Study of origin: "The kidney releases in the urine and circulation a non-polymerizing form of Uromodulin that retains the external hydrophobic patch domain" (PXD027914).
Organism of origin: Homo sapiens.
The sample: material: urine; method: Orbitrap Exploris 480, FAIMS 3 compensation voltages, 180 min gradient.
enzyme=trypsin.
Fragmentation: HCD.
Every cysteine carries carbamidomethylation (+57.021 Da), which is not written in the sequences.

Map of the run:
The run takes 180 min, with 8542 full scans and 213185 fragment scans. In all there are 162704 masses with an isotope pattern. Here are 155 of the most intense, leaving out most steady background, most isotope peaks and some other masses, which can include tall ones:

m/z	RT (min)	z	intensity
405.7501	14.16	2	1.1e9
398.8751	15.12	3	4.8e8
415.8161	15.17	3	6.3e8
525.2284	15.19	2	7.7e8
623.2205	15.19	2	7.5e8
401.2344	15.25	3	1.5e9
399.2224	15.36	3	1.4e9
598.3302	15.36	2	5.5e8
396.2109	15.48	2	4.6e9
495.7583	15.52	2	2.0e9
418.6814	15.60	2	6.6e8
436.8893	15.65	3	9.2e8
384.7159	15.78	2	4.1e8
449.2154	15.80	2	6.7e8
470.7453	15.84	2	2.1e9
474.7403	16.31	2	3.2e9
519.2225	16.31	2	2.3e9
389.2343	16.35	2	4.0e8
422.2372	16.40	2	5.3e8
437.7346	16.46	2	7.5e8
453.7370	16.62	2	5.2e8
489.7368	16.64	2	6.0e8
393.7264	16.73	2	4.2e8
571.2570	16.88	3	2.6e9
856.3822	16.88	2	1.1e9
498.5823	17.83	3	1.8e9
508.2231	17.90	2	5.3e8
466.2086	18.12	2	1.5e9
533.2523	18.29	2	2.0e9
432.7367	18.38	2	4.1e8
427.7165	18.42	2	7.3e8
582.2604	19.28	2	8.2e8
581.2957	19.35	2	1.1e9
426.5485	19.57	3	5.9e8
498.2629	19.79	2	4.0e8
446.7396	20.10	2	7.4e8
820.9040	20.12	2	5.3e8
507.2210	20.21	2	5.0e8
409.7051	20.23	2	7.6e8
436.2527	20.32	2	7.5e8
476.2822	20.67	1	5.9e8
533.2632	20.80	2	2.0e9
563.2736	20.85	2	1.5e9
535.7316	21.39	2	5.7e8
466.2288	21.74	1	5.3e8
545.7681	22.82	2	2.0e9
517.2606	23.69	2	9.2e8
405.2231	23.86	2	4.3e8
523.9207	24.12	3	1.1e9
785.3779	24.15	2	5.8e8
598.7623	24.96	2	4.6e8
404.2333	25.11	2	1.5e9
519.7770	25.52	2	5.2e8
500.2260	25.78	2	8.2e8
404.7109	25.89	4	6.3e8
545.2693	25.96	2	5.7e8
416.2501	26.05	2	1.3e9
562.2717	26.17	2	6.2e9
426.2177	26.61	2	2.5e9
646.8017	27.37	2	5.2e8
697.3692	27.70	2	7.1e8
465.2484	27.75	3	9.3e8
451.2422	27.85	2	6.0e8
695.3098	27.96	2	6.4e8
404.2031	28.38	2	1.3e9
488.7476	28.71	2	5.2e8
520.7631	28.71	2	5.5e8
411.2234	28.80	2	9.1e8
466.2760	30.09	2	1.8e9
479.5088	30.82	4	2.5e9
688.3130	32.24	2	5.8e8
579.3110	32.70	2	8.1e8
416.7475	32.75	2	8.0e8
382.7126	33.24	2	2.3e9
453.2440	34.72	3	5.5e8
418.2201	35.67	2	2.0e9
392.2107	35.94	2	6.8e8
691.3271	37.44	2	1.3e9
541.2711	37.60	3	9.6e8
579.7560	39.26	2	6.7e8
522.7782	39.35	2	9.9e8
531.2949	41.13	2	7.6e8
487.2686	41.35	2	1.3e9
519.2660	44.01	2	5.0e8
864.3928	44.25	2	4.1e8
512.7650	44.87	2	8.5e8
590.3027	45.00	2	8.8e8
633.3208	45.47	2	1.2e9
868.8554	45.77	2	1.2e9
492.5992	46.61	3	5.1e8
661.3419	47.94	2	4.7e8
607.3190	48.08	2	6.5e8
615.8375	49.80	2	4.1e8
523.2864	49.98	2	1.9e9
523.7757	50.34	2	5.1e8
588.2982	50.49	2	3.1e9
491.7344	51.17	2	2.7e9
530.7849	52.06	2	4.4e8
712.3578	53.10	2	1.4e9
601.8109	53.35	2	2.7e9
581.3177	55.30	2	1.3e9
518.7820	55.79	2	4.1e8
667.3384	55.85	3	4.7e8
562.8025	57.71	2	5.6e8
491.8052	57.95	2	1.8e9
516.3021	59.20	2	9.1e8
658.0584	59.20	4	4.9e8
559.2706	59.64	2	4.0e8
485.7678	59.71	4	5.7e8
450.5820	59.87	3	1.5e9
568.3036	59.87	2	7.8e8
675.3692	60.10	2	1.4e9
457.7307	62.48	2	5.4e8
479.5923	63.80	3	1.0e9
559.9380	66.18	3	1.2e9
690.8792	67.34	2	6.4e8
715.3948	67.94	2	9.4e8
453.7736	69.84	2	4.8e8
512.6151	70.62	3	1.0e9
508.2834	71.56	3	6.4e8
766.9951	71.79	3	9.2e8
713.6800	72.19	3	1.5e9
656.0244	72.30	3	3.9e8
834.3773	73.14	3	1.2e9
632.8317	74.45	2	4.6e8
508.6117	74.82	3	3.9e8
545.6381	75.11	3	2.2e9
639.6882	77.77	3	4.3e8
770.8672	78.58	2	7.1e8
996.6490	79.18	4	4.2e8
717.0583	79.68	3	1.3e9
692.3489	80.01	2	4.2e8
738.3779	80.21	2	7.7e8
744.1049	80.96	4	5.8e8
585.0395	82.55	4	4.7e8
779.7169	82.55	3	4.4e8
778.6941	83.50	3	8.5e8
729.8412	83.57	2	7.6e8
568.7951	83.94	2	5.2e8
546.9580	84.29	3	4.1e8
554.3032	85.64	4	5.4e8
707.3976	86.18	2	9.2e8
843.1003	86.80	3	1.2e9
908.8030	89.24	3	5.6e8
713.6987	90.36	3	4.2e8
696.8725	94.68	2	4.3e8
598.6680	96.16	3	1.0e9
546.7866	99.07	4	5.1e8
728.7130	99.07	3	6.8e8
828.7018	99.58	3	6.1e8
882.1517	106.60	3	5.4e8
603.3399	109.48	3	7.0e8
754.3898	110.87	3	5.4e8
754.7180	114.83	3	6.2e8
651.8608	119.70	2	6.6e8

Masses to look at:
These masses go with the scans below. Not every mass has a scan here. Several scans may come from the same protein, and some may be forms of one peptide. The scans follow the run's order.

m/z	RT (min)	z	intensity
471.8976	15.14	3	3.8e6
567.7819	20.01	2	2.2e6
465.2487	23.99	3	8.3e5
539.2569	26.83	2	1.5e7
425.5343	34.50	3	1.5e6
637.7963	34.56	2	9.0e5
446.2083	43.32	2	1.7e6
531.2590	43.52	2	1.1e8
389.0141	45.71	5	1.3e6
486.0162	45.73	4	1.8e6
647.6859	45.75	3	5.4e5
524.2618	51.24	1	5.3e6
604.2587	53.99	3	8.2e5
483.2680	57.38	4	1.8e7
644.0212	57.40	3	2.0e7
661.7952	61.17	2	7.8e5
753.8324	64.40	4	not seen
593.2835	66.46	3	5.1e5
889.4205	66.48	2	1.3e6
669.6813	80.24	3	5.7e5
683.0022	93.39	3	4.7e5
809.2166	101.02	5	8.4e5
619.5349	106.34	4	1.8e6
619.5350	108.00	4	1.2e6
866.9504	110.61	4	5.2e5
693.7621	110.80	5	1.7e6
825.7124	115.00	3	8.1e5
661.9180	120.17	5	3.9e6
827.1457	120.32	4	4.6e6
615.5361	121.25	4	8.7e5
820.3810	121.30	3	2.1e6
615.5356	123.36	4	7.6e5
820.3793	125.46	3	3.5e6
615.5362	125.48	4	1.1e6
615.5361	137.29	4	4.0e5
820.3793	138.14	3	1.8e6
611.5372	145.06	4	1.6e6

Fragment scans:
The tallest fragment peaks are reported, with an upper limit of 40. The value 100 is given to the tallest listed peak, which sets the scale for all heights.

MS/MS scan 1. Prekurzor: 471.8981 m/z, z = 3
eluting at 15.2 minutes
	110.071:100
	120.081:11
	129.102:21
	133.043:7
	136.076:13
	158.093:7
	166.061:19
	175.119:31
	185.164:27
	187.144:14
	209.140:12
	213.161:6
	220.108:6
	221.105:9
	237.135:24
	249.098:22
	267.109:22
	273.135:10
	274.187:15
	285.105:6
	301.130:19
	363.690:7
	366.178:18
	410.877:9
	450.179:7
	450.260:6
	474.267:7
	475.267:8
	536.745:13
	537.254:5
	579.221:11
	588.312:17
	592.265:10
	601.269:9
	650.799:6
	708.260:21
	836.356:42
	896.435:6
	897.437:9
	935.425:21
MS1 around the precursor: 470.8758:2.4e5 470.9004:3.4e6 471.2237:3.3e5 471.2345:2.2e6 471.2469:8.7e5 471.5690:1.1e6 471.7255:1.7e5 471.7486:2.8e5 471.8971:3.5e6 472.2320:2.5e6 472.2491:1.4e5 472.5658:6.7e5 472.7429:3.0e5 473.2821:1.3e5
Interpretation: LVEHVKEECDR
Certainty: very high
Assigned peaks: imm(H) (110.071); y6 (836.356); y1 (175.119); a2 (185.164); int. HV (237.135); int. EH-H2O (249.098); int. EH (267.109); y7 (935.425); y5 (708.260); int. VEH (366.178); y8^2 (536.745); int. HV-CO (209.140); y4 (579.221); y9-H2O^2 (592.265); y9^2 (601.269); imm(C(cam)) (133.043); y3 (450.179); y1-NH3 (158.093); y10^2 (650.799); b2 (213.161)

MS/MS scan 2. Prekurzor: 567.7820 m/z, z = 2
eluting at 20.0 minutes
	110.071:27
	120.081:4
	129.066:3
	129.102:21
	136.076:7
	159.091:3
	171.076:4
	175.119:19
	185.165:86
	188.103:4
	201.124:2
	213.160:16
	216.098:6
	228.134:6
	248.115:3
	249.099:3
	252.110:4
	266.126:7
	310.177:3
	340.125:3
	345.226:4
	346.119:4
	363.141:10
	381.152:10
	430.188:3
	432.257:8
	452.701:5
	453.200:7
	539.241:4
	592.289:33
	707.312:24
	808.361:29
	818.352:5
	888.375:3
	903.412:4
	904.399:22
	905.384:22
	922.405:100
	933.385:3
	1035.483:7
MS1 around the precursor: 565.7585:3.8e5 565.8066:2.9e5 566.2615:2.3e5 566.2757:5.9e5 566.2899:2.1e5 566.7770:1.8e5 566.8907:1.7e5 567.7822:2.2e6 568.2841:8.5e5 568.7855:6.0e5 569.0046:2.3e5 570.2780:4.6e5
Interpretation: VINTN(deam)CSAVR
Certainty: very high
Assigned peaks: y8 (922.405); a2 (185.165); y5 (592.289); y7 (808.361); y6 (707.312); y8-NH3 (905.384); y8-H2O (904.399); y1 (175.119); b2 (213.160); y4 (432.257); y9 (1035.483); int. NT (216.098); int. IN (228.134); y8-H2O^2 (452.701); int. NT-CO (188.103); y3 (345.226); b3-NH3 (310.177)

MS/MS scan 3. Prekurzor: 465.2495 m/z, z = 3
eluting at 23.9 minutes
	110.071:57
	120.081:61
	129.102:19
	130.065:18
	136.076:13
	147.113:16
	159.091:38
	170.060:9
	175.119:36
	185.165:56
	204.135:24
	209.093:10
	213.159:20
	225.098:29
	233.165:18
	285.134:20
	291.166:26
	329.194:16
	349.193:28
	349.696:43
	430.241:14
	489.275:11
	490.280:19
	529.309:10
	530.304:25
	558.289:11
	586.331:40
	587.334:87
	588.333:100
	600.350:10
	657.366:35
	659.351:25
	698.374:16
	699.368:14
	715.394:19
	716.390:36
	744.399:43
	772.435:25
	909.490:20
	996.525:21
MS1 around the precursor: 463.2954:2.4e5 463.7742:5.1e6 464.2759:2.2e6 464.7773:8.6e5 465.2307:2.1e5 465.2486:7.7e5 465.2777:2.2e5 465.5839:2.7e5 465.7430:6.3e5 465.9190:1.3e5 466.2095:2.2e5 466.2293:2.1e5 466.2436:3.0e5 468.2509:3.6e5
Interpretation: LFHSHLENLQR
Certainty: very high
Assigned peaks: imm(F) (120.081); imm(H) (110.071); y1 (175.119); y6 (772.435); y4 (530.304); y5 (659.351); y8 (996.525); y7 (909.490); a2 (233.165); y9-H2O^2 (558.289)

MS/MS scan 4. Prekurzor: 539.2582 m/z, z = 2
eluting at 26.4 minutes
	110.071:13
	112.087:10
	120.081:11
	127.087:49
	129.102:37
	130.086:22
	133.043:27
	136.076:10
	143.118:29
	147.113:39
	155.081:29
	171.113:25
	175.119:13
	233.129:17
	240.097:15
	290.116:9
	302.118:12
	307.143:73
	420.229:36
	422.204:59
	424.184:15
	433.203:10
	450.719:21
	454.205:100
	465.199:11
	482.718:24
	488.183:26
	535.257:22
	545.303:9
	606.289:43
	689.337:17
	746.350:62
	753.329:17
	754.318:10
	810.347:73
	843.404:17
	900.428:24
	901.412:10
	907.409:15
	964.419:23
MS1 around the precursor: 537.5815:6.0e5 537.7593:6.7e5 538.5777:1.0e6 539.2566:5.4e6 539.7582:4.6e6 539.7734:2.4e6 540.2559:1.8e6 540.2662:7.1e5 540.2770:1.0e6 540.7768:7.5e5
Interpretation: LGPGM(ox)ADICK
Certainty: very high
Assigned peaks: y8^2 (454.205); y7 (810.347); y2 (307.143); y7-CH4SO (746.350); y8-CH4SO^2 (422.204); int. GP-CO (127.087); y5 (606.289); y1 (147.113); y1-H2O (129.102); y3 (420.229); int. GP (155.081); a2 (143.118); imm(C(cam)) (133.043); int. PGM(ox)AD (488.183); b2 (171.113); y9^2 (482.718); y9-CH4SO (900.428); y9 (964.419); y1-NH3 (130.086); y4 (535.257); y9-CH4SO^2 (450.719); y6 (753.329); y8-CH4SO (843.404); y8 (907.409); int. PGM(ox) (302.118); y2-NH3 (290.116)

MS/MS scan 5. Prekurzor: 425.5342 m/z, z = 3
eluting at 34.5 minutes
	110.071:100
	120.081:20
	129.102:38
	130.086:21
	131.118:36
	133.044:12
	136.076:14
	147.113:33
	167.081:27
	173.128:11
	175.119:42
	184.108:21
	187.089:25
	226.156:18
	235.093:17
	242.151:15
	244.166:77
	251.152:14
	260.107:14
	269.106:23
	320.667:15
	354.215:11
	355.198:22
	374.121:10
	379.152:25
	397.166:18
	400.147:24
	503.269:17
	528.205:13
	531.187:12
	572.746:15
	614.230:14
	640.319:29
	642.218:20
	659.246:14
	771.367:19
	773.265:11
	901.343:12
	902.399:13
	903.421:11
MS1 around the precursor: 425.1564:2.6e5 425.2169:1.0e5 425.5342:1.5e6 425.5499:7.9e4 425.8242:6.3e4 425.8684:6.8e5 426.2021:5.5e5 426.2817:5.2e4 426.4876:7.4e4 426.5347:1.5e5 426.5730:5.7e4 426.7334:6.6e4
Interpretation: IQMMMHMQPK
Certainty: very high
Assigned peaks: imm(H) (110.071); y2 (244.166); y1-H2O (129.102); y1 (147.113); y5 (640.319); int. MMH (400.147); int. MH (269.106); y3-NH3 (355.198); y1-NH3 (130.086); y6 (771.367); int. HMQ (397.166); y2-H2O (226.156); y4 (503.269); y5^2 (320.667); b2 (242.151); y9-NH3^2 (572.746); int. QM (260.107); int. MHMQ (528.205); y7 (902.399); int. MMMH (531.187); y3-H2O (354.215)

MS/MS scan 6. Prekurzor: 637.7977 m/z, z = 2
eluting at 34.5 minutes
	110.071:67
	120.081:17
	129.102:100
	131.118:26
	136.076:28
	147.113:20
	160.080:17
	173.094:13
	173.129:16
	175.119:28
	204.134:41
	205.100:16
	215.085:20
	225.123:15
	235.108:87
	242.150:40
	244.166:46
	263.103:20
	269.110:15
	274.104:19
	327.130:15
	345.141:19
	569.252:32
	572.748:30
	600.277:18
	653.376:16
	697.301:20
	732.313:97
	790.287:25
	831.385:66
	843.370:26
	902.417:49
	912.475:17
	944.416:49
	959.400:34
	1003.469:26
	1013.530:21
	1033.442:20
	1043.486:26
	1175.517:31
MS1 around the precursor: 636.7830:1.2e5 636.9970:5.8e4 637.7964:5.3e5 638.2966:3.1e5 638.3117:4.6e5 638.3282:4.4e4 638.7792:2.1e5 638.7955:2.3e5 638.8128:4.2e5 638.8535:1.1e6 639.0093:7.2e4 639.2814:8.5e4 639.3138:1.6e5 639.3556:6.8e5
Same neutral mass as scan 5, at another charge and at about the same time. The peaks in common include that scan's b2, y1, y2 and y7.
Interpretation: IQMMMHMQPK
Certainty: moderate
Assigned peaks: y1-H2O (129.102); imm(H) (110.071); y7 (902.417); y2 (244.166); b2 (242.150); y9-NH3^2 (572.748); y8 (1033.442); y1 (147.113); b2-NH3 (225.123)

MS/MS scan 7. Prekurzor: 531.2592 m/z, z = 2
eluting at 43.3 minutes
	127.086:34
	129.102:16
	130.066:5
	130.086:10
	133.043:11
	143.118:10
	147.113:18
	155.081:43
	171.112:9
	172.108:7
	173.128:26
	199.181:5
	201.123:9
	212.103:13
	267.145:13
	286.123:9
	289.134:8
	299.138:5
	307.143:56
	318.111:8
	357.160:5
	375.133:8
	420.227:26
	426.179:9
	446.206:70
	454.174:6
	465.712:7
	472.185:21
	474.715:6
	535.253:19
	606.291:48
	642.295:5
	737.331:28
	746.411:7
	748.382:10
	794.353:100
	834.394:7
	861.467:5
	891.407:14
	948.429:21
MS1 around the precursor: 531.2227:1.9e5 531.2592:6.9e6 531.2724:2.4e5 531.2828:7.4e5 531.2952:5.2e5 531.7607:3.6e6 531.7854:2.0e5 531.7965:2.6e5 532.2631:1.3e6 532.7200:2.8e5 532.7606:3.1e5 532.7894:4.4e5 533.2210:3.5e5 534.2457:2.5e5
Relative to scan 4, this peptide measures about 16.00 Da lighter. Shared peaks include that scan's b2, y1, y2, y3, y4 and y5. Moved by the same mass, divided by the ion's charge: that scan's y6 to 737.331, y7 to 794.353, y8 to 891.407, y8^2 to 446.206, y9 to 948.429.
Interpretation: LGPGMADICK
Certainty: very high
Assigned peaks: y7 (794.353); y8^2 (446.206); y2 (307.143); y5 (606.291); int. GP (155.081); int. GP-CO (127.086); y6 (737.331); y3 (420.227); y9 (948.429); int. PGMAD (472.185); y4 (535.253); y1 (147.113); y1-H2O (129.102); y8 (891.407); int. GPG (212.103); imm(C(cam)) (133.043); a2 (143.118); y1-NH3 (130.086); int. PGM (286.123); b2 (171.112); y2-H2O (289.134); int. GMAD (375.133); int. MAD (318.111); y9-H2O^2 (465.712); y9^2 (474.715); b7 (642.295); int. PGMA (357.160)

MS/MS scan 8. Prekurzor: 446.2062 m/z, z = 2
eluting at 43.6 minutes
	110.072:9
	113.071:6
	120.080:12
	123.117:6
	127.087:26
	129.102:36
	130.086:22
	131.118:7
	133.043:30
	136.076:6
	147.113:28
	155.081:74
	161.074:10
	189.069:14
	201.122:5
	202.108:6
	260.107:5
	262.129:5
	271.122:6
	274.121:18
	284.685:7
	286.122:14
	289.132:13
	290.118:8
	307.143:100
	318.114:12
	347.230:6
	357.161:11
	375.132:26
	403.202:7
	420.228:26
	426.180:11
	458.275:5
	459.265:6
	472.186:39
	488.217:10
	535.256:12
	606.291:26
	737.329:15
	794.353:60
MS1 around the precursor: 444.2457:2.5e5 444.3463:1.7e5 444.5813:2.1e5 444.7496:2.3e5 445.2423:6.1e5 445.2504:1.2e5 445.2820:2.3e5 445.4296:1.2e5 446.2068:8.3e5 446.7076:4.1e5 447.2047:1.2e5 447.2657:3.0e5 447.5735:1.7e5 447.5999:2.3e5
Against scan 7, the neutral mass is about 170.11 Da lighter. Shared peaks include scan 7's y1, y2, y3, y4, y5, y6 and y7. Shifted by that mass: scan 7's b7 to 472.186 (b5 here).
Interpretation: PGMADICK
Certainty: very high
Assigned peaks: y2 (307.143); b2 (155.081); y7 (794.353); b5 (472.186); y1-H2O (129.102); imm(C(cam)) (133.043); y1 (147.113); y3 (420.228); a2 (127.087); int. GMAD (375.132); y5 (606.291); y1-NH3 (130.086); int. IC (274.121); y6 (737.329); int. GM (189.069); b3 (286.122); y2-H2O (289.132); y4 (535.256); int. MAD (318.114); b4 (357.161); int. GM-CO (161.074); y2-NH3 (290.118); y3-NH3 (403.202); int. GMA (260.107)

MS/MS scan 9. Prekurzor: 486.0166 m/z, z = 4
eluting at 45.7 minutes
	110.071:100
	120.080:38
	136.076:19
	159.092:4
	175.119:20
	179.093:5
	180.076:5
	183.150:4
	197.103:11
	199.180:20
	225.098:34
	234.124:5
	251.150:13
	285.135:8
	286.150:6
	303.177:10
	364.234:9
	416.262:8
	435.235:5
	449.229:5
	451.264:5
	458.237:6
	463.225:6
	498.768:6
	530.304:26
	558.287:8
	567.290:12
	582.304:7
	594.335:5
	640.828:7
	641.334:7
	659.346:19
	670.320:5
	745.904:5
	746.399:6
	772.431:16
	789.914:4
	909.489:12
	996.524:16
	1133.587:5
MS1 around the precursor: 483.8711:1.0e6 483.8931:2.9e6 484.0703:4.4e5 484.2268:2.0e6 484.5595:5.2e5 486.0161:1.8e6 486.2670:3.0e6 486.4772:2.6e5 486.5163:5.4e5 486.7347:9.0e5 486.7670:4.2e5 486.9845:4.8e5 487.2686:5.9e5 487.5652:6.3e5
Against scan 3, the neutral mass is about 547.31 Da heavier. Recurring here: scan 3's y1, y4, y5, y6, y7 and y8.
Interpretation: LLHSPLFHSHLENLQR
Certainty: high
Assigned peaks: imm(H) (110.071); imm(F) (120.080); int. HS (225.098); y4 (530.304); a2 (199.180); y1 (175.119); y5 (659.346); y6 (772.431); y8 (996.524); int. LH (251.150); y7 (909.489); y9^2 (567.290); int. HS-CO (197.103); y2 (303.177); b3 (364.234); y9-H2O^2 (558.287); int. FH (285.135); y3 (416.262); int. PLFHS (582.304); y5-H2O (641.334); y10^2 (640.828); y2-NH3 (286.150); y12^2+i (746.399); y8^2 (498.768); int. LHSP (435.235); y12^2 (745.904); b4 (451.264); y9 (1133.587)

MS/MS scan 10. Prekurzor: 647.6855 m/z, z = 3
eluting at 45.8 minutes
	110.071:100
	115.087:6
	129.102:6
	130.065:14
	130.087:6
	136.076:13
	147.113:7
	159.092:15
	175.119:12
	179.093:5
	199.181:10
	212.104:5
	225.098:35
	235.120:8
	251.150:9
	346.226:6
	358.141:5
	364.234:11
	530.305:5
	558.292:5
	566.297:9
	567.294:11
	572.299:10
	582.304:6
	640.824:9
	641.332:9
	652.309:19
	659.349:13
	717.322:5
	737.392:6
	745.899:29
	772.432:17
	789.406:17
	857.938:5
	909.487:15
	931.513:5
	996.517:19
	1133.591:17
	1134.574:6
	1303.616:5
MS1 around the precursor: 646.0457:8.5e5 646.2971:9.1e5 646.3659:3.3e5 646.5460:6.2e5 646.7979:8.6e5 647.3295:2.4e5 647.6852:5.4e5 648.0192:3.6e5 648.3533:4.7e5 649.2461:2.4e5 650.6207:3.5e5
Same neutral mass as scan 9, at another charge and at about the same time. The peaks in common include scan 9's y5, y6, y7, y8, y9, y9^2, y10^2 and y12^2.
Interpretation: LLHSPLFHSHLENLQR
Certainty: very high
Assigned peaks: imm(H) (110.071); int. HS (225.098); y12^2 (745.899); y8 (996.517); y13^2 (789.406); y9 (1133.591); y6 (772.432); y7 (909.487); y5 (659.349); y1 (175.119); y9^2 (567.294); b3 (364.234); a2 (199.181); y14^3 (572.299); y5-H2O (641.332); y10^2 (640.824); int. LH (251.150); y12-NH3^2 (737.392); b3-H2O (346.226); int. PLFHS (582.304); y9-H2O^2 (558.292); y14^2 (857.938); y4 (530.305)

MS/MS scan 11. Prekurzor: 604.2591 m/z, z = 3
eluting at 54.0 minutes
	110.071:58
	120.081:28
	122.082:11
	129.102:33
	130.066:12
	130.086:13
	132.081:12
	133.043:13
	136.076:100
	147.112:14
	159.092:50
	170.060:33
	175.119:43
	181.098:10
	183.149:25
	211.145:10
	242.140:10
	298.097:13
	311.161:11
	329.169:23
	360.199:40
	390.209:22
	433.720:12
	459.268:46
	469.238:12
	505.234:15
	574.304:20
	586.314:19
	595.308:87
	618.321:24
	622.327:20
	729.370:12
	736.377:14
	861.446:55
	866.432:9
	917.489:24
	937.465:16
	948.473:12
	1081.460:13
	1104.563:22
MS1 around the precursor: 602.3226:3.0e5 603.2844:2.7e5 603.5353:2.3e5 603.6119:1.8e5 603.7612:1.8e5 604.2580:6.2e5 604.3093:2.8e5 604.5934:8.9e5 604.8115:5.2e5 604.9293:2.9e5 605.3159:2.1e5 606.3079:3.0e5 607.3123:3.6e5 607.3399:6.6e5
Interpretation: WFCHVDDDNYVNAR
Certainty: high
Assigned peaks: imm(Y) (136.076); imm(H) (110.071); imm(W) (159.092); y4 (459.268); y1 (175.119); y3 (360.199); imm(F) (120.081); y5 (622.327); y6 (736.377); y9 (1081.460); int. CH (298.097); imm(C(cam)) (133.043)

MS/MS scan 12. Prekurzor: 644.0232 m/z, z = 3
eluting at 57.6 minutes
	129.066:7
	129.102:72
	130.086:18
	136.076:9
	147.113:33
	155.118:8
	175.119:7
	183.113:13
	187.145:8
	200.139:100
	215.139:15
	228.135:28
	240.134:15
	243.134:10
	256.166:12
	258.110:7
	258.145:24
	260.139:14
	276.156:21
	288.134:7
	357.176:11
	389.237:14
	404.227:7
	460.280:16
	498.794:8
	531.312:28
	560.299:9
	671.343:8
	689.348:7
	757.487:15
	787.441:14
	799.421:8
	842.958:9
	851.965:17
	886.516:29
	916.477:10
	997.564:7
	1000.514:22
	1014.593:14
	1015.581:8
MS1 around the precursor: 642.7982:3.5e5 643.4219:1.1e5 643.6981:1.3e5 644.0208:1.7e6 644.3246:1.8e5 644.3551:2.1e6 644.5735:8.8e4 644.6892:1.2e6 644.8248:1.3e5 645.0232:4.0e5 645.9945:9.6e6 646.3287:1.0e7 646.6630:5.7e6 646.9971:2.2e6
Interpretation: NLEKN(deam)STKQEILAALEK
Certainty: high
Assigned peaks: a2 (200.139); y1-H2O (129.102); y1 (147.113); y8 (886.516); y5 (531.312); b2 (228.135); y2-H2O (258.145); y2 (276.156); y1-NH3 (130.086); y15^2 (851.965); y4 (460.280); int. LE-CO (215.139); y7 (757.487); y3 (389.237); y9 (1014.593); y14^2 (787.441); int. LAA (256.166); b3 (357.176); b8 (916.477); int. LE (243.134); y15-H2O^2 (842.958); y9-H2O^2 (498.794); y9-NH3 (997.564); int. QE (258.110)

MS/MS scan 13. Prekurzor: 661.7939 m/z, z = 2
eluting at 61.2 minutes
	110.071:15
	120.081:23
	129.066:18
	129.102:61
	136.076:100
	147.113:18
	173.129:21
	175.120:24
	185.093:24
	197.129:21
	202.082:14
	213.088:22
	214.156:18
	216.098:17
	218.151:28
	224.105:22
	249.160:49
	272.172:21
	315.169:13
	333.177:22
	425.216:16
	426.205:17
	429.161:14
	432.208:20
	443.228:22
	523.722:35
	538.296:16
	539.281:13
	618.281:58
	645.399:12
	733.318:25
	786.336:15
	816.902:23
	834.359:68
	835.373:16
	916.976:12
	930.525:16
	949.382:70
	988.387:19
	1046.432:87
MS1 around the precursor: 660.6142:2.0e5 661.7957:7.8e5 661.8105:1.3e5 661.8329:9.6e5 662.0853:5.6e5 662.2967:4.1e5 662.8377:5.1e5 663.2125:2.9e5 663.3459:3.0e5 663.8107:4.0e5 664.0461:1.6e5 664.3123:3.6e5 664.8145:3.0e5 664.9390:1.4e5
Interpretation: LYPDTDWCPR
Certainty: very high
Assigned peaks: imm(Y) (136.076); y8 (1046.432); y7 (949.382); y6 (834.359); y4 (618.281); a2 (249.160); y8^2 (523.722); y5 (733.318); int. PD-CO (185.093); y1 (175.120); int. PD (213.088); y2 (272.172); y3 (432.208); int. PDTD (429.161)

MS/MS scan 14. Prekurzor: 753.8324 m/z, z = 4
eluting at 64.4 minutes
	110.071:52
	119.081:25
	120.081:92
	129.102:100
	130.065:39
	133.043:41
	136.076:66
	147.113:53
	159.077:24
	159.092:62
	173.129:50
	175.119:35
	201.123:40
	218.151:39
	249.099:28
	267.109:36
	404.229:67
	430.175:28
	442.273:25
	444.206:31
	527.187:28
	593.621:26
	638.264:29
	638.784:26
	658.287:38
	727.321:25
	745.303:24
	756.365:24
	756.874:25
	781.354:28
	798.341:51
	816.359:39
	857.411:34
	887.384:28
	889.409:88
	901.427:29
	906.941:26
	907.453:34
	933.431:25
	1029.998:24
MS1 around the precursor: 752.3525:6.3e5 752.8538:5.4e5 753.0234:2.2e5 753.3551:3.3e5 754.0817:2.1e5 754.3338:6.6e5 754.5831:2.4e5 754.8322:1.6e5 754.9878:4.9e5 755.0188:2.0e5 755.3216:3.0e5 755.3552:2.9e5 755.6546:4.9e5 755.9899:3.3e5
Interpretation: EHYN(deam)LSAATCSPGQM(ox)CGHYTQVVWAK
Certainty: low
Alternative assignments: EHYN(deam)LSAATCSP(ox)GQMCGHYTQVVWAK - low
Same sequence; the site is what is uncertain.
Assigned peaks (first sequence): y1-H2O (129.102); y15^2 (889.409); y3 (404.229); imm(Y) (136.076); imm(W) (159.092); y1 (147.113); imm(H) (110.071); b7-H2O (798.341); imm(C(cam)) (133.043); y2-NH3 (201.123); y2 (218.151); b7 (816.359); b5 (658.287); b2 (267.109); y15-CH4SO^2 (857.411); b8^2 (444.206); b2-H2O (249.099); b4-H2O (527.187); b3 (430.175); b8 (887.384); int. SA (159.077); b6 (745.303)

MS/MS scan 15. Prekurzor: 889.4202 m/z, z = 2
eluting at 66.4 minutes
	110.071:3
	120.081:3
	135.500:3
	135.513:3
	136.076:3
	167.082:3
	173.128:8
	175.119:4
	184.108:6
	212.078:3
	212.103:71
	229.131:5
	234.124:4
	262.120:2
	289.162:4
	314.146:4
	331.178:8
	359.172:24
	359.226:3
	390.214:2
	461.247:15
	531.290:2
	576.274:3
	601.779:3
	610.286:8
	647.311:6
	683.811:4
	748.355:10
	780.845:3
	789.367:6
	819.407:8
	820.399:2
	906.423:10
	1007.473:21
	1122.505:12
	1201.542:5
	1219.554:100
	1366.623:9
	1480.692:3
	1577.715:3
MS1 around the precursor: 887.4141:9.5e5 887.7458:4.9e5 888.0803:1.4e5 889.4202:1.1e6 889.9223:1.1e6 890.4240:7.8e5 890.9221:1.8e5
Interpretation: SLPNFPN(deam)TSATAN(deam)ATGGR
Certainty: very high
Assigned peaks: y13 (1219.554); int. PN (212.103); int. PNF (359.172); y11 (1007.473); y5 (461.247); y12 (1122.505); y8 (748.355); y10 (906.423); y14 (1366.623); y9 (819.407); a2 (173.128); y13^2 (610.286); y16^2 (789.367); y7 (647.311); int. PN-CO (184.108); y13-H2O (1201.542); y14^2 (683.811); int. NF-CO (234.124); y1 (175.119); y3 (289.162); y15 (1480.692); y13-NH3^2 (601.779); y6 (576.274); imm(F) (120.081); y16 (1577.715); y16-NH3^2 (780.845); int. NF (262.120); y4 (390.214)

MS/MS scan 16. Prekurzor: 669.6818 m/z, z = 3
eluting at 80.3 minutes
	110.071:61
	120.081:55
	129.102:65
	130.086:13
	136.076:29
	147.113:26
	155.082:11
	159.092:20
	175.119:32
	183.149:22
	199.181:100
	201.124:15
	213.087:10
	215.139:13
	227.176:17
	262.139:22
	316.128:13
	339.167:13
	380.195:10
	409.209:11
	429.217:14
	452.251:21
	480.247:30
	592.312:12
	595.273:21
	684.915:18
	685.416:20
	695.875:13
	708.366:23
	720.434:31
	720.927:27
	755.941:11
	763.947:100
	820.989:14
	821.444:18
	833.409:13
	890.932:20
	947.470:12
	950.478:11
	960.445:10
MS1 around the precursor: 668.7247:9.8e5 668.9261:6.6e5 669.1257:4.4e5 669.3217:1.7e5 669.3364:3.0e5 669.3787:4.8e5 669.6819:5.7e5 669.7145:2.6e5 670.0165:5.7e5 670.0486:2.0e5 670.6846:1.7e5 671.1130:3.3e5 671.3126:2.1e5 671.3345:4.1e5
Interpretation: LIDNN(deam)KTEKEILDAFDK
Certainty: low
Alternative assignments: LIDN(deam)NKTEKEILDAFDK - low
Same sequence; the site is what is uncertain.
Assigned peaks (first sequence): a2 (199.181); y1-H2O (129.102); imm(F) (120.081); y4 (480.247); y1 (147.113); y6 (708.366); y2 (262.139); y5 (595.273); y15^2 (890.932); y7 (821.444); b2 (227.176); y14^2 (833.409); y1-NH3 (130.086); y16^2 (947.470); y3 (409.209); y8 (950.478)

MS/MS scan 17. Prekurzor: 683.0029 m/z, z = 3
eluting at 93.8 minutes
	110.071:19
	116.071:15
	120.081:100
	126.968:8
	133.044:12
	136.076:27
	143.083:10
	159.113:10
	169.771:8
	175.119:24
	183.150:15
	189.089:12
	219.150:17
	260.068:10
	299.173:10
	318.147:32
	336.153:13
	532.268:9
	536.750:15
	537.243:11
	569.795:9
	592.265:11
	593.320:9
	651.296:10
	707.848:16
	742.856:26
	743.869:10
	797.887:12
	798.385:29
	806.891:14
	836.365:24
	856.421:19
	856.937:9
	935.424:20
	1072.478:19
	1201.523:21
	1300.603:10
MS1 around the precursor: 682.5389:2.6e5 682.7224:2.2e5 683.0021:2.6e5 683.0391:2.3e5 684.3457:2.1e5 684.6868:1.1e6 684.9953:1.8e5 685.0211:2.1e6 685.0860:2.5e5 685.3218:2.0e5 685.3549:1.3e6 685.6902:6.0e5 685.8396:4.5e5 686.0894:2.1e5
Compared with scan 1, the neutral mass is about 633.31 Da heavier. The peaks in common include scan 1's y1, y6, y7 and y8^2.
Interpretation: STFVQALVEHVKEECDR
Certainty: very high
Assigned peaks: imm(F) (120.081); b3-H2O (318.147); y13-NH3^2 (798.385); y12^2 (742.856); y6 (836.365); y1 (175.119); y9 (1201.523); y7 (935.424); imm(H) (110.071); y14^2 (856.421); y8 (1072.478); y8^2 (536.750); y13^2 (806.891); b3 (336.153); imm(C(cam)) (133.044); y13-H2O^2 (797.887); b2 (189.089); y9-H2O^2 (592.265); int. VQA (299.173); y10 (1300.603)

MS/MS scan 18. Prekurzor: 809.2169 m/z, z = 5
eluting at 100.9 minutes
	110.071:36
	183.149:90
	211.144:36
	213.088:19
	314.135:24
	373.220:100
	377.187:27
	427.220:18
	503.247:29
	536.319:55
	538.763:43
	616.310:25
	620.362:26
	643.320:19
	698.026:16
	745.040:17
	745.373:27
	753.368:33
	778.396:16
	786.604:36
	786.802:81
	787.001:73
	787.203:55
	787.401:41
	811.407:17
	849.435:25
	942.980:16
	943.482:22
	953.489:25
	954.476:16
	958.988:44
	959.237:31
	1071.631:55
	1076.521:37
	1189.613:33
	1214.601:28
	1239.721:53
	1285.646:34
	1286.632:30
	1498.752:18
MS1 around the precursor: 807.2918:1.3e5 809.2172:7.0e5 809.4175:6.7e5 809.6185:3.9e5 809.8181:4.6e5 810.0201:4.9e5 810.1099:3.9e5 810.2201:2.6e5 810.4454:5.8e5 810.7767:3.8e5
Interpretation: LPPDTLLQQVTLSHGGPENPHNVVNVAGGFSLHQDPTR
Certainty: low
Assigned peaks: y3 (373.220); a2 (183.149); y37^5+i (786.802); y37^5+2i (787.001); y37^5+3i (787.203); imm(H) (110.071); y37^5 (786.604); b2 (211.144); y12 (1285.646); y6 (753.368); y11 (1214.601); y6^2 (377.187); y5 (616.310); y8 (953.489); y7-NH3 (849.435); int. PDT (314.135); b27^3 (943.482); y12^2 (643.320); y14 (1498.752); int. PDTL (427.220)

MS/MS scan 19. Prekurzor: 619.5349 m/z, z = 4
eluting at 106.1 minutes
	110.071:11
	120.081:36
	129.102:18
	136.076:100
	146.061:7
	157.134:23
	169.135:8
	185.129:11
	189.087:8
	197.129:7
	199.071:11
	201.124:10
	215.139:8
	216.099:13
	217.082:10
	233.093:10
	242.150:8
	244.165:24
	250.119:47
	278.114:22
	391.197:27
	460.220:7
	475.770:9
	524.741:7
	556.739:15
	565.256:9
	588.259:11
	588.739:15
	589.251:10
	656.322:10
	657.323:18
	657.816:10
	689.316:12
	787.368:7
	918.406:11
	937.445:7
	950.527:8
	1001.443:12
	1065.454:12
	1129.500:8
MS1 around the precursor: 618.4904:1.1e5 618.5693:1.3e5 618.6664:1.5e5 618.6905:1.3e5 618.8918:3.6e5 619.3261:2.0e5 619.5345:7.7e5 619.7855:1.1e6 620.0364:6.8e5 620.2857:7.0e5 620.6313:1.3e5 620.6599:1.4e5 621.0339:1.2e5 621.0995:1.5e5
Interpretation: NYISQYSEIAIQM(ox)MMHM(ox)QPK
Certainty: moderate
Assigned peaks: imm(Y) (136.076); a2 (250.119); b3 (391.197); y2 (244.165); int. IA-CO (157.134); b2 (278.114); y1-H2O (129.102); y9-NH3^2 (588.739); int. SQ (216.099); y8-CH4SO (1001.443); y8 (1065.454); y11^2 (689.316); imm(H) (110.071); int. IA (185.129); y7 (918.406); int. SE-H2O (199.071); y5 (656.322); int. IS (201.124); b5-NH3 (589.251); int. SE (217.082); int. SE-CO (189.087); int. IQ (242.150); y9-CH4SO (1129.500); y6 (787.368); b4-H2O (460.220)

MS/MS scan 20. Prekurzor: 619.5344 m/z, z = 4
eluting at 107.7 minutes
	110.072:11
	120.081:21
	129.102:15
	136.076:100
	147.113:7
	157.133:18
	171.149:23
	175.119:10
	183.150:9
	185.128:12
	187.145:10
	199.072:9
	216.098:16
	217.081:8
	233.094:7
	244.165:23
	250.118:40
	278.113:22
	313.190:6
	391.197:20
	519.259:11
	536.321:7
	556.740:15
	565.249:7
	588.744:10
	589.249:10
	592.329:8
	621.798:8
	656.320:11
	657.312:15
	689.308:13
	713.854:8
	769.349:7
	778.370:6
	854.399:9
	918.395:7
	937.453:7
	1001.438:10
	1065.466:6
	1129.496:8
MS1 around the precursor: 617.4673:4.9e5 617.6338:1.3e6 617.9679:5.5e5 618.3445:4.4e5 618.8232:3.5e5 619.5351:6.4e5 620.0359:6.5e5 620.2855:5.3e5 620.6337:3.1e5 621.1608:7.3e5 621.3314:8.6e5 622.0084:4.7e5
Interpretation: NYISQYSEIAIQM(ox)MMHM(ox)QPK
Certainty: moderate
Alternative assignments: NYISQYSEIAIQMM(ox)MHM(ox)QPK - very low
Same sequence; the site is what is uncertain.
Assigned peaks (first sequence): imm(Y) (136.076); a2 (250.118); y2 (244.165); b2 (278.113); b3 (391.197); int. IA-CO (157.133); int. SQ (216.098); y11-CH4SO^2 (657.312); y1-H2O (129.102); y11^2 (689.308); int. IA (185.128); imm(H) (110.072); y5 (656.320); y4 (519.259); y8-CH4SO (1001.438); int. SE-H2O (199.072); y7-CH4SO (854.399); int. SE (217.081); y9-CH4SO (1129.496); y7 (918.395); y1 (147.113); b6 (769.349)

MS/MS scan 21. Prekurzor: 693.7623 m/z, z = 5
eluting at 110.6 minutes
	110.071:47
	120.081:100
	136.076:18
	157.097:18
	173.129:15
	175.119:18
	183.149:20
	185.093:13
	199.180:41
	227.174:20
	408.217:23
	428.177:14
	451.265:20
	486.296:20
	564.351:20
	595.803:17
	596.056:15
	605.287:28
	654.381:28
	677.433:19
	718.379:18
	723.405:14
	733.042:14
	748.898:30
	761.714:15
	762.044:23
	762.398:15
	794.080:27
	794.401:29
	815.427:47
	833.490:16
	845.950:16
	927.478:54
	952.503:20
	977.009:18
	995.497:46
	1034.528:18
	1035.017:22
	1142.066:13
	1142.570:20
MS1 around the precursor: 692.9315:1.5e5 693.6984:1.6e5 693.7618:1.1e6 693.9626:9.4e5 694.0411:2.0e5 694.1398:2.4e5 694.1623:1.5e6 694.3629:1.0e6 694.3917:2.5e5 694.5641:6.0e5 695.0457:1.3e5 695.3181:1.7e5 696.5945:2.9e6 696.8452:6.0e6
Interpretation: SLLHLLSSFSPSQDVYLGRPSLDHPIEATER
Certainty: very high
Assigned peaks: imm(F) (120.081); y16^2 (927.478); y7 (815.427); imm(H) (110.071); int. LL-CO (199.180); y5 (605.287); y21^3 (794.080); y7^2 (408.217); y20^3+i (762.044); b4 (451.265); y8 (952.503); b5 (564.351); y20^2+i (1142.570); int. LL (227.174); b6 (677.433); y17^2 (977.009); int. SP-CO (157.097); imm(Y) (136.076); y1 (175.119); y6 (718.379); y18^2 (1034.528); y15^2 (845.950); b8-H2O (833.490); a2 (173.129); b21^3 (762.398); y20^3 (761.714); int. PSQD (428.177); int. SP (185.093); y20^2 (1142.066)

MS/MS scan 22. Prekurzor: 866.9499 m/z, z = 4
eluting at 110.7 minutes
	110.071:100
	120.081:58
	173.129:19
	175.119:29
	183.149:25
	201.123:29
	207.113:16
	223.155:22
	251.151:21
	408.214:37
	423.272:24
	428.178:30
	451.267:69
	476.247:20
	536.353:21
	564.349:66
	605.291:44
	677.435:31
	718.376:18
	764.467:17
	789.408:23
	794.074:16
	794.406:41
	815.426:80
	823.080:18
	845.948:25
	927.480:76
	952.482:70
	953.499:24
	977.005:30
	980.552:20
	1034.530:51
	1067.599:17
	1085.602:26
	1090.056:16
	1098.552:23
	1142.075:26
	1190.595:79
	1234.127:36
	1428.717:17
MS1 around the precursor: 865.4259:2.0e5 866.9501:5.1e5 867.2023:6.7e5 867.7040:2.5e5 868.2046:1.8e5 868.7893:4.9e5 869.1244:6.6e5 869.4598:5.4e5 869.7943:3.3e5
The same neutral mass as scan 21, in a different charge state and at about the same time. The peaks in common include that scan's y7^2, y8, y15^2, y16^2, y17^2, y18^2, y20^2 and y21^3.
Interpretation: SLLHLLSSFSPSQDVYLGRPSLDHPIEATER
Certainty: very high
Assigned peaks: imm(H) (110.071); y7 (815.426); y21^2 (1190.595); y16^2 (927.480); y8 (952.482); b4 (451.267); b5 (564.349); imm(F) (120.081); y18^2 (1034.530); y5 (605.291); y21^3+i (794.406); y7^2 (408.214); y22^2 (1234.127); b6 (677.435); int. PSQD (428.178); y17^2 (977.005); y1 (175.119); b2 (201.123); y20^2 (1142.075); b10 (1085.602); y15^2 (845.948); a4 (423.272); y14^2 (789.408); y19^2 (1098.552); int. LH-CO (223.155); a5 (536.353); int. LH (251.151); b9-H2O (980.552); y4 (476.247); a2 (173.129); y22^3 (823.080); y6 (718.376); b7 (764.467); b10-H2O (1067.599); y21^3 (794.074)

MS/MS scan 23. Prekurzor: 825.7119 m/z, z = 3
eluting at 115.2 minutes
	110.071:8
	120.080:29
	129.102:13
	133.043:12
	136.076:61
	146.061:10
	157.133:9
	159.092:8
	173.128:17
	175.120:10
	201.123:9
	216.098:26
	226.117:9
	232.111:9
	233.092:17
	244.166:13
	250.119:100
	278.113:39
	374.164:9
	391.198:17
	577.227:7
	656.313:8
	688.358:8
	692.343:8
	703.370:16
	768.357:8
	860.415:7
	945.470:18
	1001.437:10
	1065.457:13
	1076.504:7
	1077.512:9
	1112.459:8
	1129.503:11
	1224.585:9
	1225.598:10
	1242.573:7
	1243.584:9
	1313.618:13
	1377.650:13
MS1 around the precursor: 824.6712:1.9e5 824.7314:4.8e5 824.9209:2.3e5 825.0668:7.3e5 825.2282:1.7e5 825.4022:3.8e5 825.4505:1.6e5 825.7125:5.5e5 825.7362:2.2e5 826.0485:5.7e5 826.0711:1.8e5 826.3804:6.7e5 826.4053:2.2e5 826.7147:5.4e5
Interpretation: NYISQYSEIAIQM(ox)MMHM(ox)QPK
Certainty: very low
Alternative assignments: NYISQYSEIAIQMM(ox)MHM(ox)QPK - very low; NYISQYSEIAIQMMM(ox)HM(ox)QPK - very low
Same sequence; the site is what is uncertain.
Assigned peaks (first sequence): a2 (250.119); imm(Y) (136.076); b2 (278.113); int. SQ (216.098); int. IS-CO (173.128); b3 (391.198); y1-H2O (129.102); y2 (244.166); y11-CH4SO (1313.618); y9-CH4SO (1129.503); y8-CH4SO (1001.437); int. IS (201.123); b3-NH3 (374.164); int. QP (226.117); y10-CH4SO+i (1243.584); y5 (656.313); imm(H) (110.071); y10-CH4SO (1242.573)

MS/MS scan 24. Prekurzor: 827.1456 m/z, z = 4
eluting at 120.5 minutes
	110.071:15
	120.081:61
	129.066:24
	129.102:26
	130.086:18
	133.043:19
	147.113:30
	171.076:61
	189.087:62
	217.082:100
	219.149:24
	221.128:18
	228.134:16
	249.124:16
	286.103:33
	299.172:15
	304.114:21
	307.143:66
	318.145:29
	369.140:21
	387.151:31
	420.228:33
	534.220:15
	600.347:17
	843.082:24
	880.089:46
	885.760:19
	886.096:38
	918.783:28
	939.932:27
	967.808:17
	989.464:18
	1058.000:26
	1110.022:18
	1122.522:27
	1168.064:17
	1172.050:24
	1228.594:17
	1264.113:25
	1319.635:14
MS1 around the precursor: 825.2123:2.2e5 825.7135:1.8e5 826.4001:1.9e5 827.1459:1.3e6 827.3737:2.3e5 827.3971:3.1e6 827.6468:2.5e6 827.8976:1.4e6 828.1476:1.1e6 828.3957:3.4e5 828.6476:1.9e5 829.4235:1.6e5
Against scan 7, the neutral mass is about 2244.05 Da heavier. Shared peaks include scan 7's y1, y2 and y3.
Interpretation: TN(deam)STFVQALVEHVKEECDRLGPGMADICK
Certainty: high
Assigned peaks: b2 (217.082); y2 (307.143); a2 (189.087); imm(F) (120.081); y23^3+i (886.096); y3 (420.228); b3-H2O (286.103); b4-H2O (387.151); y1 (147.113); y24^3 (918.783); y19^2 (1122.522); y16^2 (939.932); y1-H2O (129.102); y18^2 (1058.000); y22^2 (1264.113); y20^2 (1172.050); y22^3 (843.082); b3 (304.114); imm(C(cam)) (133.043); y23^3 (885.760); y1-NH3 (130.086); int. TF-CO (221.128); y17^2 (989.464); y25^3 (967.808); y21^2 (1228.594); int. VQ (228.134); int. TF (249.124); imm(H) (110.071); int. VQA (299.172); b5-H2O (534.220); y23-NH3^2 (1319.635)

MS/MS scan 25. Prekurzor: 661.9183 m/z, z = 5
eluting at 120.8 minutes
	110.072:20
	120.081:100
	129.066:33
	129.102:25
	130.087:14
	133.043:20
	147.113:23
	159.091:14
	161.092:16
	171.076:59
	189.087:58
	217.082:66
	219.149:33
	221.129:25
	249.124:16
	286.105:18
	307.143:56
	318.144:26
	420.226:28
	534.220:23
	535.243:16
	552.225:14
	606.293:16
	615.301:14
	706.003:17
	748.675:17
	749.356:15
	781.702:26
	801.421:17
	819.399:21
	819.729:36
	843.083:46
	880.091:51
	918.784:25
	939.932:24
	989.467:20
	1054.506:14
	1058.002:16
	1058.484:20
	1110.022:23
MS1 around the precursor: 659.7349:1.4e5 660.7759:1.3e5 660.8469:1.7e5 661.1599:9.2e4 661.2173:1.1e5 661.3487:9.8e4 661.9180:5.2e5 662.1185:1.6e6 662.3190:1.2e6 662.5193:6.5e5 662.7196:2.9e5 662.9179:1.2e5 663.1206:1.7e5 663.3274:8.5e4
The same neutral mass as scan 24, at another charge and at about the same time. Recurring here: scan 24's y1, y2, y3, y16^2, y17^2, y18^2, y22^3 and y24^3.
Interpretation: TN(deam)STFVQALVEHVKEECDRLGPGMADICK
Certainty: high
Assigned peaks: imm(F) (120.081); b2 (217.082); a2 (189.087); y2 (307.143); y22^3 (843.083); y21^3+i (819.729); y3 (420.226); y20^3 (781.702); y24^3 (918.784); int. TF-CO (221.129); y1-H2O (129.102); y16^2 (939.932); y1 (147.113); b5-H2O (534.220); y21^3 (819.399); imm(H) (110.072); y17^2 (989.467); imm(C(cam)) (133.043); b3-H2O (286.105); y19^3 (748.675); y18^2 (1058.002); int. TF (249.124); y5 (606.293); b5 (552.225); y1-NH3 (130.087)

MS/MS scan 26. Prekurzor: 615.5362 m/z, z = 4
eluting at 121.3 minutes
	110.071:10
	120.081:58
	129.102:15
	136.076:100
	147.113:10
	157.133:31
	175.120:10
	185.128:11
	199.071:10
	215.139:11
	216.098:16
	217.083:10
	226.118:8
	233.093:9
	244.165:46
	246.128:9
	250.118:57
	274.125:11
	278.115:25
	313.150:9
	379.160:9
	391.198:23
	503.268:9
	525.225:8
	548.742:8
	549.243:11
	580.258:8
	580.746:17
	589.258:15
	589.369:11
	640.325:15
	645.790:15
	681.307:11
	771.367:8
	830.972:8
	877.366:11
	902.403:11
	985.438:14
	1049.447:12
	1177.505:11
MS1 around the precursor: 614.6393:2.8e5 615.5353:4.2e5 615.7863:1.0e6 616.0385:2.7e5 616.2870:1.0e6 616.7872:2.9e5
Against scan 5, the neutral mass is about 1184.53 Da heavier. Shared peaks include that scan's y1, y2, y4, y5, y6 and y7.
Interpretation: NYISQYSEIAIQM(ox)MMHMQPK
Certainty: high
Alternative assignments: NYISQYSEIAIQMM(ox)MHMQPK - very low
Same sequence; the site is what is uncertain.
Assigned peaks (first sequence): imm(Y) (136.076); a2 (250.118); y2 (244.165); int. IA-CO (157.133); b2 (278.115); b3 (391.198); y9-NH3^2 (580.746); int. SQ (216.098); y5 (640.325); y9^2 (589.258); y1-H2O (129.102); y10^2 (645.790); b8 (985.438); y8 (1049.447); int. IA (185.128); y11^2 (681.307); y7 (902.403); y9 (1177.505); int. SE-H2O (199.071); int. SE (217.083); imm(H) (110.071); y1 (147.113); y4 (503.268); int. SQY (379.160); y6 (771.367); int. QP (226.118); y8^2 (525.225)

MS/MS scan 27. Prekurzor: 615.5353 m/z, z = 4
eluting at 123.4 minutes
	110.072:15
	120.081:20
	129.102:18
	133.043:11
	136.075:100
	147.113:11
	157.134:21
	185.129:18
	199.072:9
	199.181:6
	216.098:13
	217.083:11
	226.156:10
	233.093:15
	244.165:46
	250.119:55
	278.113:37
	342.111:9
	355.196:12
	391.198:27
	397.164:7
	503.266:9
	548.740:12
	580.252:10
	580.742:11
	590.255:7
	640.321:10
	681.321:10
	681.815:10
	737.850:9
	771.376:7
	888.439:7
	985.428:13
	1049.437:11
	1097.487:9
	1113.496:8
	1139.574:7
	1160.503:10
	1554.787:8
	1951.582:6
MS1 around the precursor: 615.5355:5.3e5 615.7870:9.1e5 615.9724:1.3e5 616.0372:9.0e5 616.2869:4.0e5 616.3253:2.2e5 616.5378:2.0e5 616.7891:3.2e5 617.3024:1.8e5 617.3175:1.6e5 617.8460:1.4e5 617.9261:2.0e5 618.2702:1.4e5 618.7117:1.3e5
Interpretation: NYISQYSEIAIQM(ox)MMHMQPK
Certainty: low
Alternative assignments: NYISQYSEIAIQMM(ox)MHMQPK - low; NYISQYSEIAIQMMM(ox)HMQPK - very low
Same sequence; the site is what is uncertain.
Assigned peaks (first sequence): imm(Y) (136.075); a2 (250.119); y2 (244.165); b2 (278.113); b3 (391.198); int. IA-CO (157.134); int. IA (185.129); y1-H2O (129.102); imm(H) (110.072); b8 (985.428); int. SQ (216.098); y3-NH3 (355.196); y9-NH3^2 (580.742); y1 (147.113); int. SE (217.083); y8 (1049.437); y5 (640.321); y2-H2O (226.156); y11^2 (681.321); y4 (503.266); int. SE-H2O (199.072); y12^2 (737.850); y9-CH4SO (1113.496); int. HMQ (397.164)

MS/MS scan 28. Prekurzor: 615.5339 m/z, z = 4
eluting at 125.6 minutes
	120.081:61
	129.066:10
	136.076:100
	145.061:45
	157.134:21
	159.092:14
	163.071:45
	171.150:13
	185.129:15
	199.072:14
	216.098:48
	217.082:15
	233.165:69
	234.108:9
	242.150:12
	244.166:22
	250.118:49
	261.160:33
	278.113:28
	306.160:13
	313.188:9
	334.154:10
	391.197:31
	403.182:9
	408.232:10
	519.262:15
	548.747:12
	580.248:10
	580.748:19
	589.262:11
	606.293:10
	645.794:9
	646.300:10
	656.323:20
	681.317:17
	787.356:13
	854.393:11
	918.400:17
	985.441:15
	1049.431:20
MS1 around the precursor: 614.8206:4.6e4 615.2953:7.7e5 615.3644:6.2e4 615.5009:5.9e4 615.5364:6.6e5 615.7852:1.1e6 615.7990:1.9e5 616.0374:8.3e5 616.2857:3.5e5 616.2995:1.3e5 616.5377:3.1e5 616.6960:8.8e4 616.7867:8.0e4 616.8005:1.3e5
Same precursor as scan 26, but 4 min later. A modification may sit on another residue here, which would move the fragments between the two sites. Shared peaks include scan 26's b2, b3, b8, y2, y8, y9^2, y10^2 and y11^2.
Interpretation: NYISQYSEIAIQMMMHM(ox)QPK
Certainty: very high
Assigned peaks: imm(Y) (136.076); a2 (250.118); int. SQ (216.098); b3 (391.197); b2 (278.113); y2 (244.166); int. IA-CO (157.134); y5 (656.323); y8 (1049.431); y9-NH3^2 (580.748); y11^2 (681.317); y7 (918.400); int. SE (217.082); y4 (519.262); int. IA (185.129); b8 (985.441); int. SE-H2O (199.072); y6 (787.356); int. IQ (242.150); y9^2 (589.262); y10^2+i (646.300); b5 (606.293); int. AIQ (313.188); y10^2 (645.794)

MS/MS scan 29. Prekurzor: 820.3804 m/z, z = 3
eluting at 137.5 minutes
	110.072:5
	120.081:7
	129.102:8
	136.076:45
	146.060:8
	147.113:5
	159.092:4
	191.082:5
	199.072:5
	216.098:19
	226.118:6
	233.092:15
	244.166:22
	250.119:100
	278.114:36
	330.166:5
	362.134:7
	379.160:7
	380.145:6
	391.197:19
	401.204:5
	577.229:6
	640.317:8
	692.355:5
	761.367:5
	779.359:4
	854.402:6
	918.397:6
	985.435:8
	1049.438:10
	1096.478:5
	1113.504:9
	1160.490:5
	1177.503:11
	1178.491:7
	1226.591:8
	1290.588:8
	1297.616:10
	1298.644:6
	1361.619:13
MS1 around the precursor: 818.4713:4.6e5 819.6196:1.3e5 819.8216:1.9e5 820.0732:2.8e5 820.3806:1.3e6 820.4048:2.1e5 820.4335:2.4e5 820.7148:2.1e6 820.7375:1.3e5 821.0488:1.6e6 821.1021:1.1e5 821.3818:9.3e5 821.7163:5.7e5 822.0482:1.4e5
Same neutral mass as scan 26, at another charge, but 16 min later. A modification may sit on another residue here, which would move the fragments between the two sites. Shared peaks include scan 26's b2, b3, b8, y1, y2, y5, y8 and y9.
Interpretation: NYISQYSEIAIQMMM(ox)HMQPK
Certainty: low
Alternative assignments: NYISQYSEIAIQMM(ox)MHMQPK - very low; NYISQYSEIAIQMMMHM(ox)QPK - very low
Same sequence; the site is what is uncertain.
Assigned peaks (first sequence): a2 (250.119); imm(Y) (136.076); b2 (278.114); y2 (244.166); b3 (391.197); int. SQ (216.098); y11 (1361.619); y9 (1177.503); y11-CH4SO (1297.616); y8 (1049.438); y9-CH4SO (1113.504); b8 (985.435); y1-H2O (129.102); y10-CH4SO (1226.591); y10 (1290.588); y5 (640.317); int. YSE-H2O (362.134); int. SQY (379.160); int. QP (226.118); int. YSE (380.145); y7 (918.397); y7-CH4SO (854.402); y1 (147.113); int. SEI (330.166); int. SEIA (401.204); imm(H) (110.072)

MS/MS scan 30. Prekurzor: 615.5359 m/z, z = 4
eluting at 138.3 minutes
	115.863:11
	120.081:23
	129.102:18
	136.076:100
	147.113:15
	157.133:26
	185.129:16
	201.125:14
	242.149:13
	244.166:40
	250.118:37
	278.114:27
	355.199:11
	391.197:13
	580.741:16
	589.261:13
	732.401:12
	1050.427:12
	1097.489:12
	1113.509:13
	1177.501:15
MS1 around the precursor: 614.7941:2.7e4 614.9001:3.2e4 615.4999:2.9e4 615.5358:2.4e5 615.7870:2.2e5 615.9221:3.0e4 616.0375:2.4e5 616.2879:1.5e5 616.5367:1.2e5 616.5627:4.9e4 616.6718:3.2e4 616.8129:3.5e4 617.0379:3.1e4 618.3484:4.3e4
Interpretation: NYISQYSEIAIQMM(ox)MHMQPK
Certainty: very low
Alternative assignments: NYISQYSEIAIQMMM(ox)HMQPK - very low; NYISQYSEIAIQM(ox)MMHMQPK - very low; NYISQYSEIAIQMMMHM(ox)QPK - very low
Same sequence; the site is what is uncertain.
Assigned peaks (first sequence): imm(Y) (136.076); y2 (244.166); a2 (250.118); b2 (278.114); int. IA-CO (157.133); y1-H2O (129.102); y9-NH3^2 (580.741); int. IA (185.129); y9 (1177.501); y1 (147.113); int. IS (201.125); y9-CH4SO (1113.509); int. IQ (242.149); b3 (391.197); y3-NH3 (355.199)

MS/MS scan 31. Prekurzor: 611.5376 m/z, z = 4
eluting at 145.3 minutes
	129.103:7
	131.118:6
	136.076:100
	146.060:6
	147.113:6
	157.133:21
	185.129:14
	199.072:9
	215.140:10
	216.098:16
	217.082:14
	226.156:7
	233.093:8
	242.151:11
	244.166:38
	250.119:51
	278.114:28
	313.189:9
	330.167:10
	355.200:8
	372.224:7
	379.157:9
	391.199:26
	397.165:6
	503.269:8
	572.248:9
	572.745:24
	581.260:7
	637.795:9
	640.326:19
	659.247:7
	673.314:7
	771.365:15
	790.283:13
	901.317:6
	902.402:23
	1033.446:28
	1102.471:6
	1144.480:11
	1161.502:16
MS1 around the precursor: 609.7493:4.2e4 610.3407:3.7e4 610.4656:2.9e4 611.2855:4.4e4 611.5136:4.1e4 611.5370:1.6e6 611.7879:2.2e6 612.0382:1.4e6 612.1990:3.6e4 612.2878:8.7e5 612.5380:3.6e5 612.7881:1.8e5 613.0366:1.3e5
Against scan 28, the neutral mass is about 15.99 Da lighter. Recurring here: that scan's b2, b3 and y2. Moved by the same mass: scan 28's y4 to 503.269, y5 to 640.326, y6 to 771.365, y7 to 902.402, y8 to 1033.446.
Interpretation: NYISQYSEIAIQMMMHMQPK
Certainty: very high
Assigned peaks: imm(Y) (136.076); a2 (250.119); y2 (244.166); y8 (1033.446); b2 (278.114); b3 (391.199); y9-NH3^2 (572.745); y7 (902.402); int. IA-CO (157.133); y5 (640.326); int. SQ (216.098); y9 (1161.502); y6 (771.365); int. SE (217.082); int. IA (185.129); y9-NH3 (1144.480); int. IQ (242.151); int. SEI (330.167); int. AIQ (313.189); int. SE-H2O (199.072); y10^2 (637.795); y4 (503.269); y3-NH3 (355.200); y1-H2O (129.103); y2-H2O (226.156); y9^2 (581.260); y3 (372.224); y11^2 (673.314); int. HMQ (397.165); y1 (147.113)

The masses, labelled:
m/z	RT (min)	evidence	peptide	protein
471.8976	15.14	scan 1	LVEHVKEECDR	PSAP
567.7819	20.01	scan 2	VINTN(deam)CSAVR	RFNG
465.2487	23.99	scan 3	LFHSHLENLQR	RFNG
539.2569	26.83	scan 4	LGPGM(ox)ADICK	PSAP
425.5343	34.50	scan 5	IQMMMHMQPK	PSAP
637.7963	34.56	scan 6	IQMMMHMQPK (uncertain)	PSAP, if the peptide is right
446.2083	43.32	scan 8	PGMADICK	PSAP
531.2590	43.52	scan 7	LGPGMADICK	PSAP
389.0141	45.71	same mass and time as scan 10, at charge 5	LLHSPLFHSHLENLQR	RFNG
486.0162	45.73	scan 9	LLHSPLFHSHLENLQR	RFNG
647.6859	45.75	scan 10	LLHSPLFHSHLENLQR	RFNG
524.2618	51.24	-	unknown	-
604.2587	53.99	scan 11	WFCHVDDDNYVNAR	RFNG
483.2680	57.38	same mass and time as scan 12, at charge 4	NLEKN(deam)STKQEILAALEK	PSAP
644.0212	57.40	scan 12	NLEKN(deam)STKQEILAALEK	PSAP
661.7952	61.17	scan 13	LYPDTDWCPR	RFNG
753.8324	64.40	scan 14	EHYN(deam)LSAATCSPGQM(ox)CGHYTQVVWAK (site uncertain)	PI16
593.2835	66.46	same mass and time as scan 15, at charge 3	SLPNFPN(deam)TSATAN(deam)ATGGR	PI16
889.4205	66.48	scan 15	SLPNFPN(deam)TSATAN(deam)ATGGR	PI16
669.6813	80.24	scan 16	LIDNN(deam)KTEKEILDAFDK (site uncertain)	PSAP
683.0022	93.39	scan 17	STFVQALVEHVKEECDR	PSAP
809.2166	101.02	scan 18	LPPDTLLQQVTLSHGGPENPHNVVNVAGGFSLHQDPTR (uncertain)	RFNG, if the peptide is right
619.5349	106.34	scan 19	NYISQYSEIAIQM(ox)MMHM(ox)QPK (uncertain)	PSAP, if the peptide is right
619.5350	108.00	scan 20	NYISQYSEIAIQM(ox)MMHM(ox)QPK (site uncertain)	PSAP
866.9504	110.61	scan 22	SLLHLLSSFSPSQDVYLGRPSLDHPIEATER	RFNG
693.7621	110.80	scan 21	SLLHLLSSFSPSQDVYLGRPSLDHPIEATER	RFNG
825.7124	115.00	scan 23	NYISQYSEIAIQM(ox)MMHM(ox)QPK (only a guess)	PSAP, if the peptide is right
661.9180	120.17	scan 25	TN(deam)STFVQALVEHVKEECDRLGPGMADICK	PSAP
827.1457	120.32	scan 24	TN(deam)STFVQALVEHVKEECDRLGPGMADICK	PSAP
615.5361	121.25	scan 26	NYISQYSEIAIQM(ox)MMHMQPK (site uncertain)	PSAP
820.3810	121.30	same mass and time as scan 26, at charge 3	NYISQYSEIAIQM(ox)MMHMQPK (site uncertain)	PSAP
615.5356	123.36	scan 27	NYISQYSEIAIQM(ox)MMHMQPK (site uncertain)	PSAP
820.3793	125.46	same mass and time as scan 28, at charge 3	NYISQYSEIAIQMMMHM(ox)QPK	PSAP
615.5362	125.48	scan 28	NYISQYSEIAIQMMMHM(ox)QPK	PSAP
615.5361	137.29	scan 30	NYISQYSEIAIQMM(ox)MHMQPK (site uncertain)	PSAP
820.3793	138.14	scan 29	NYISQYSEIAIQMMM(ox)HMQPK (site uncertain)	PSAP
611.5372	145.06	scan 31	NYISQYSEIAIQMMMHMQPK	PSAP

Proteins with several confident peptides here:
- Scans 1, 4, 5, 7, 8, 12, 16, 17, 20, 24, 25, 26, 27, 28, 29, 30 and 31: 9 peptides of Prosaposin (PSAP, P07602). These scans cover residues 214-262, 328-344 and 422-438 of its 524 residues. Scans 6, 19 and 23 may belong here too.
- Scans 2, 3, 9, 10, 11, 13, 21 and 22: 6 peptides of Beta-1,3-N-acetylglucosaminyltransferase radical fringe (RFNG, Q9Y644). These scans cover residues 109-118, 141-185, 252-267 and 313-322 of its 331 residues. Scan 18 may belong here too.
- Scans 14 and 15: 2 peptides of Peptidase inhibitor 16 (PI16, Q6UXB8). These scans cover residues 111-136 and 397-414 of its 463 residues.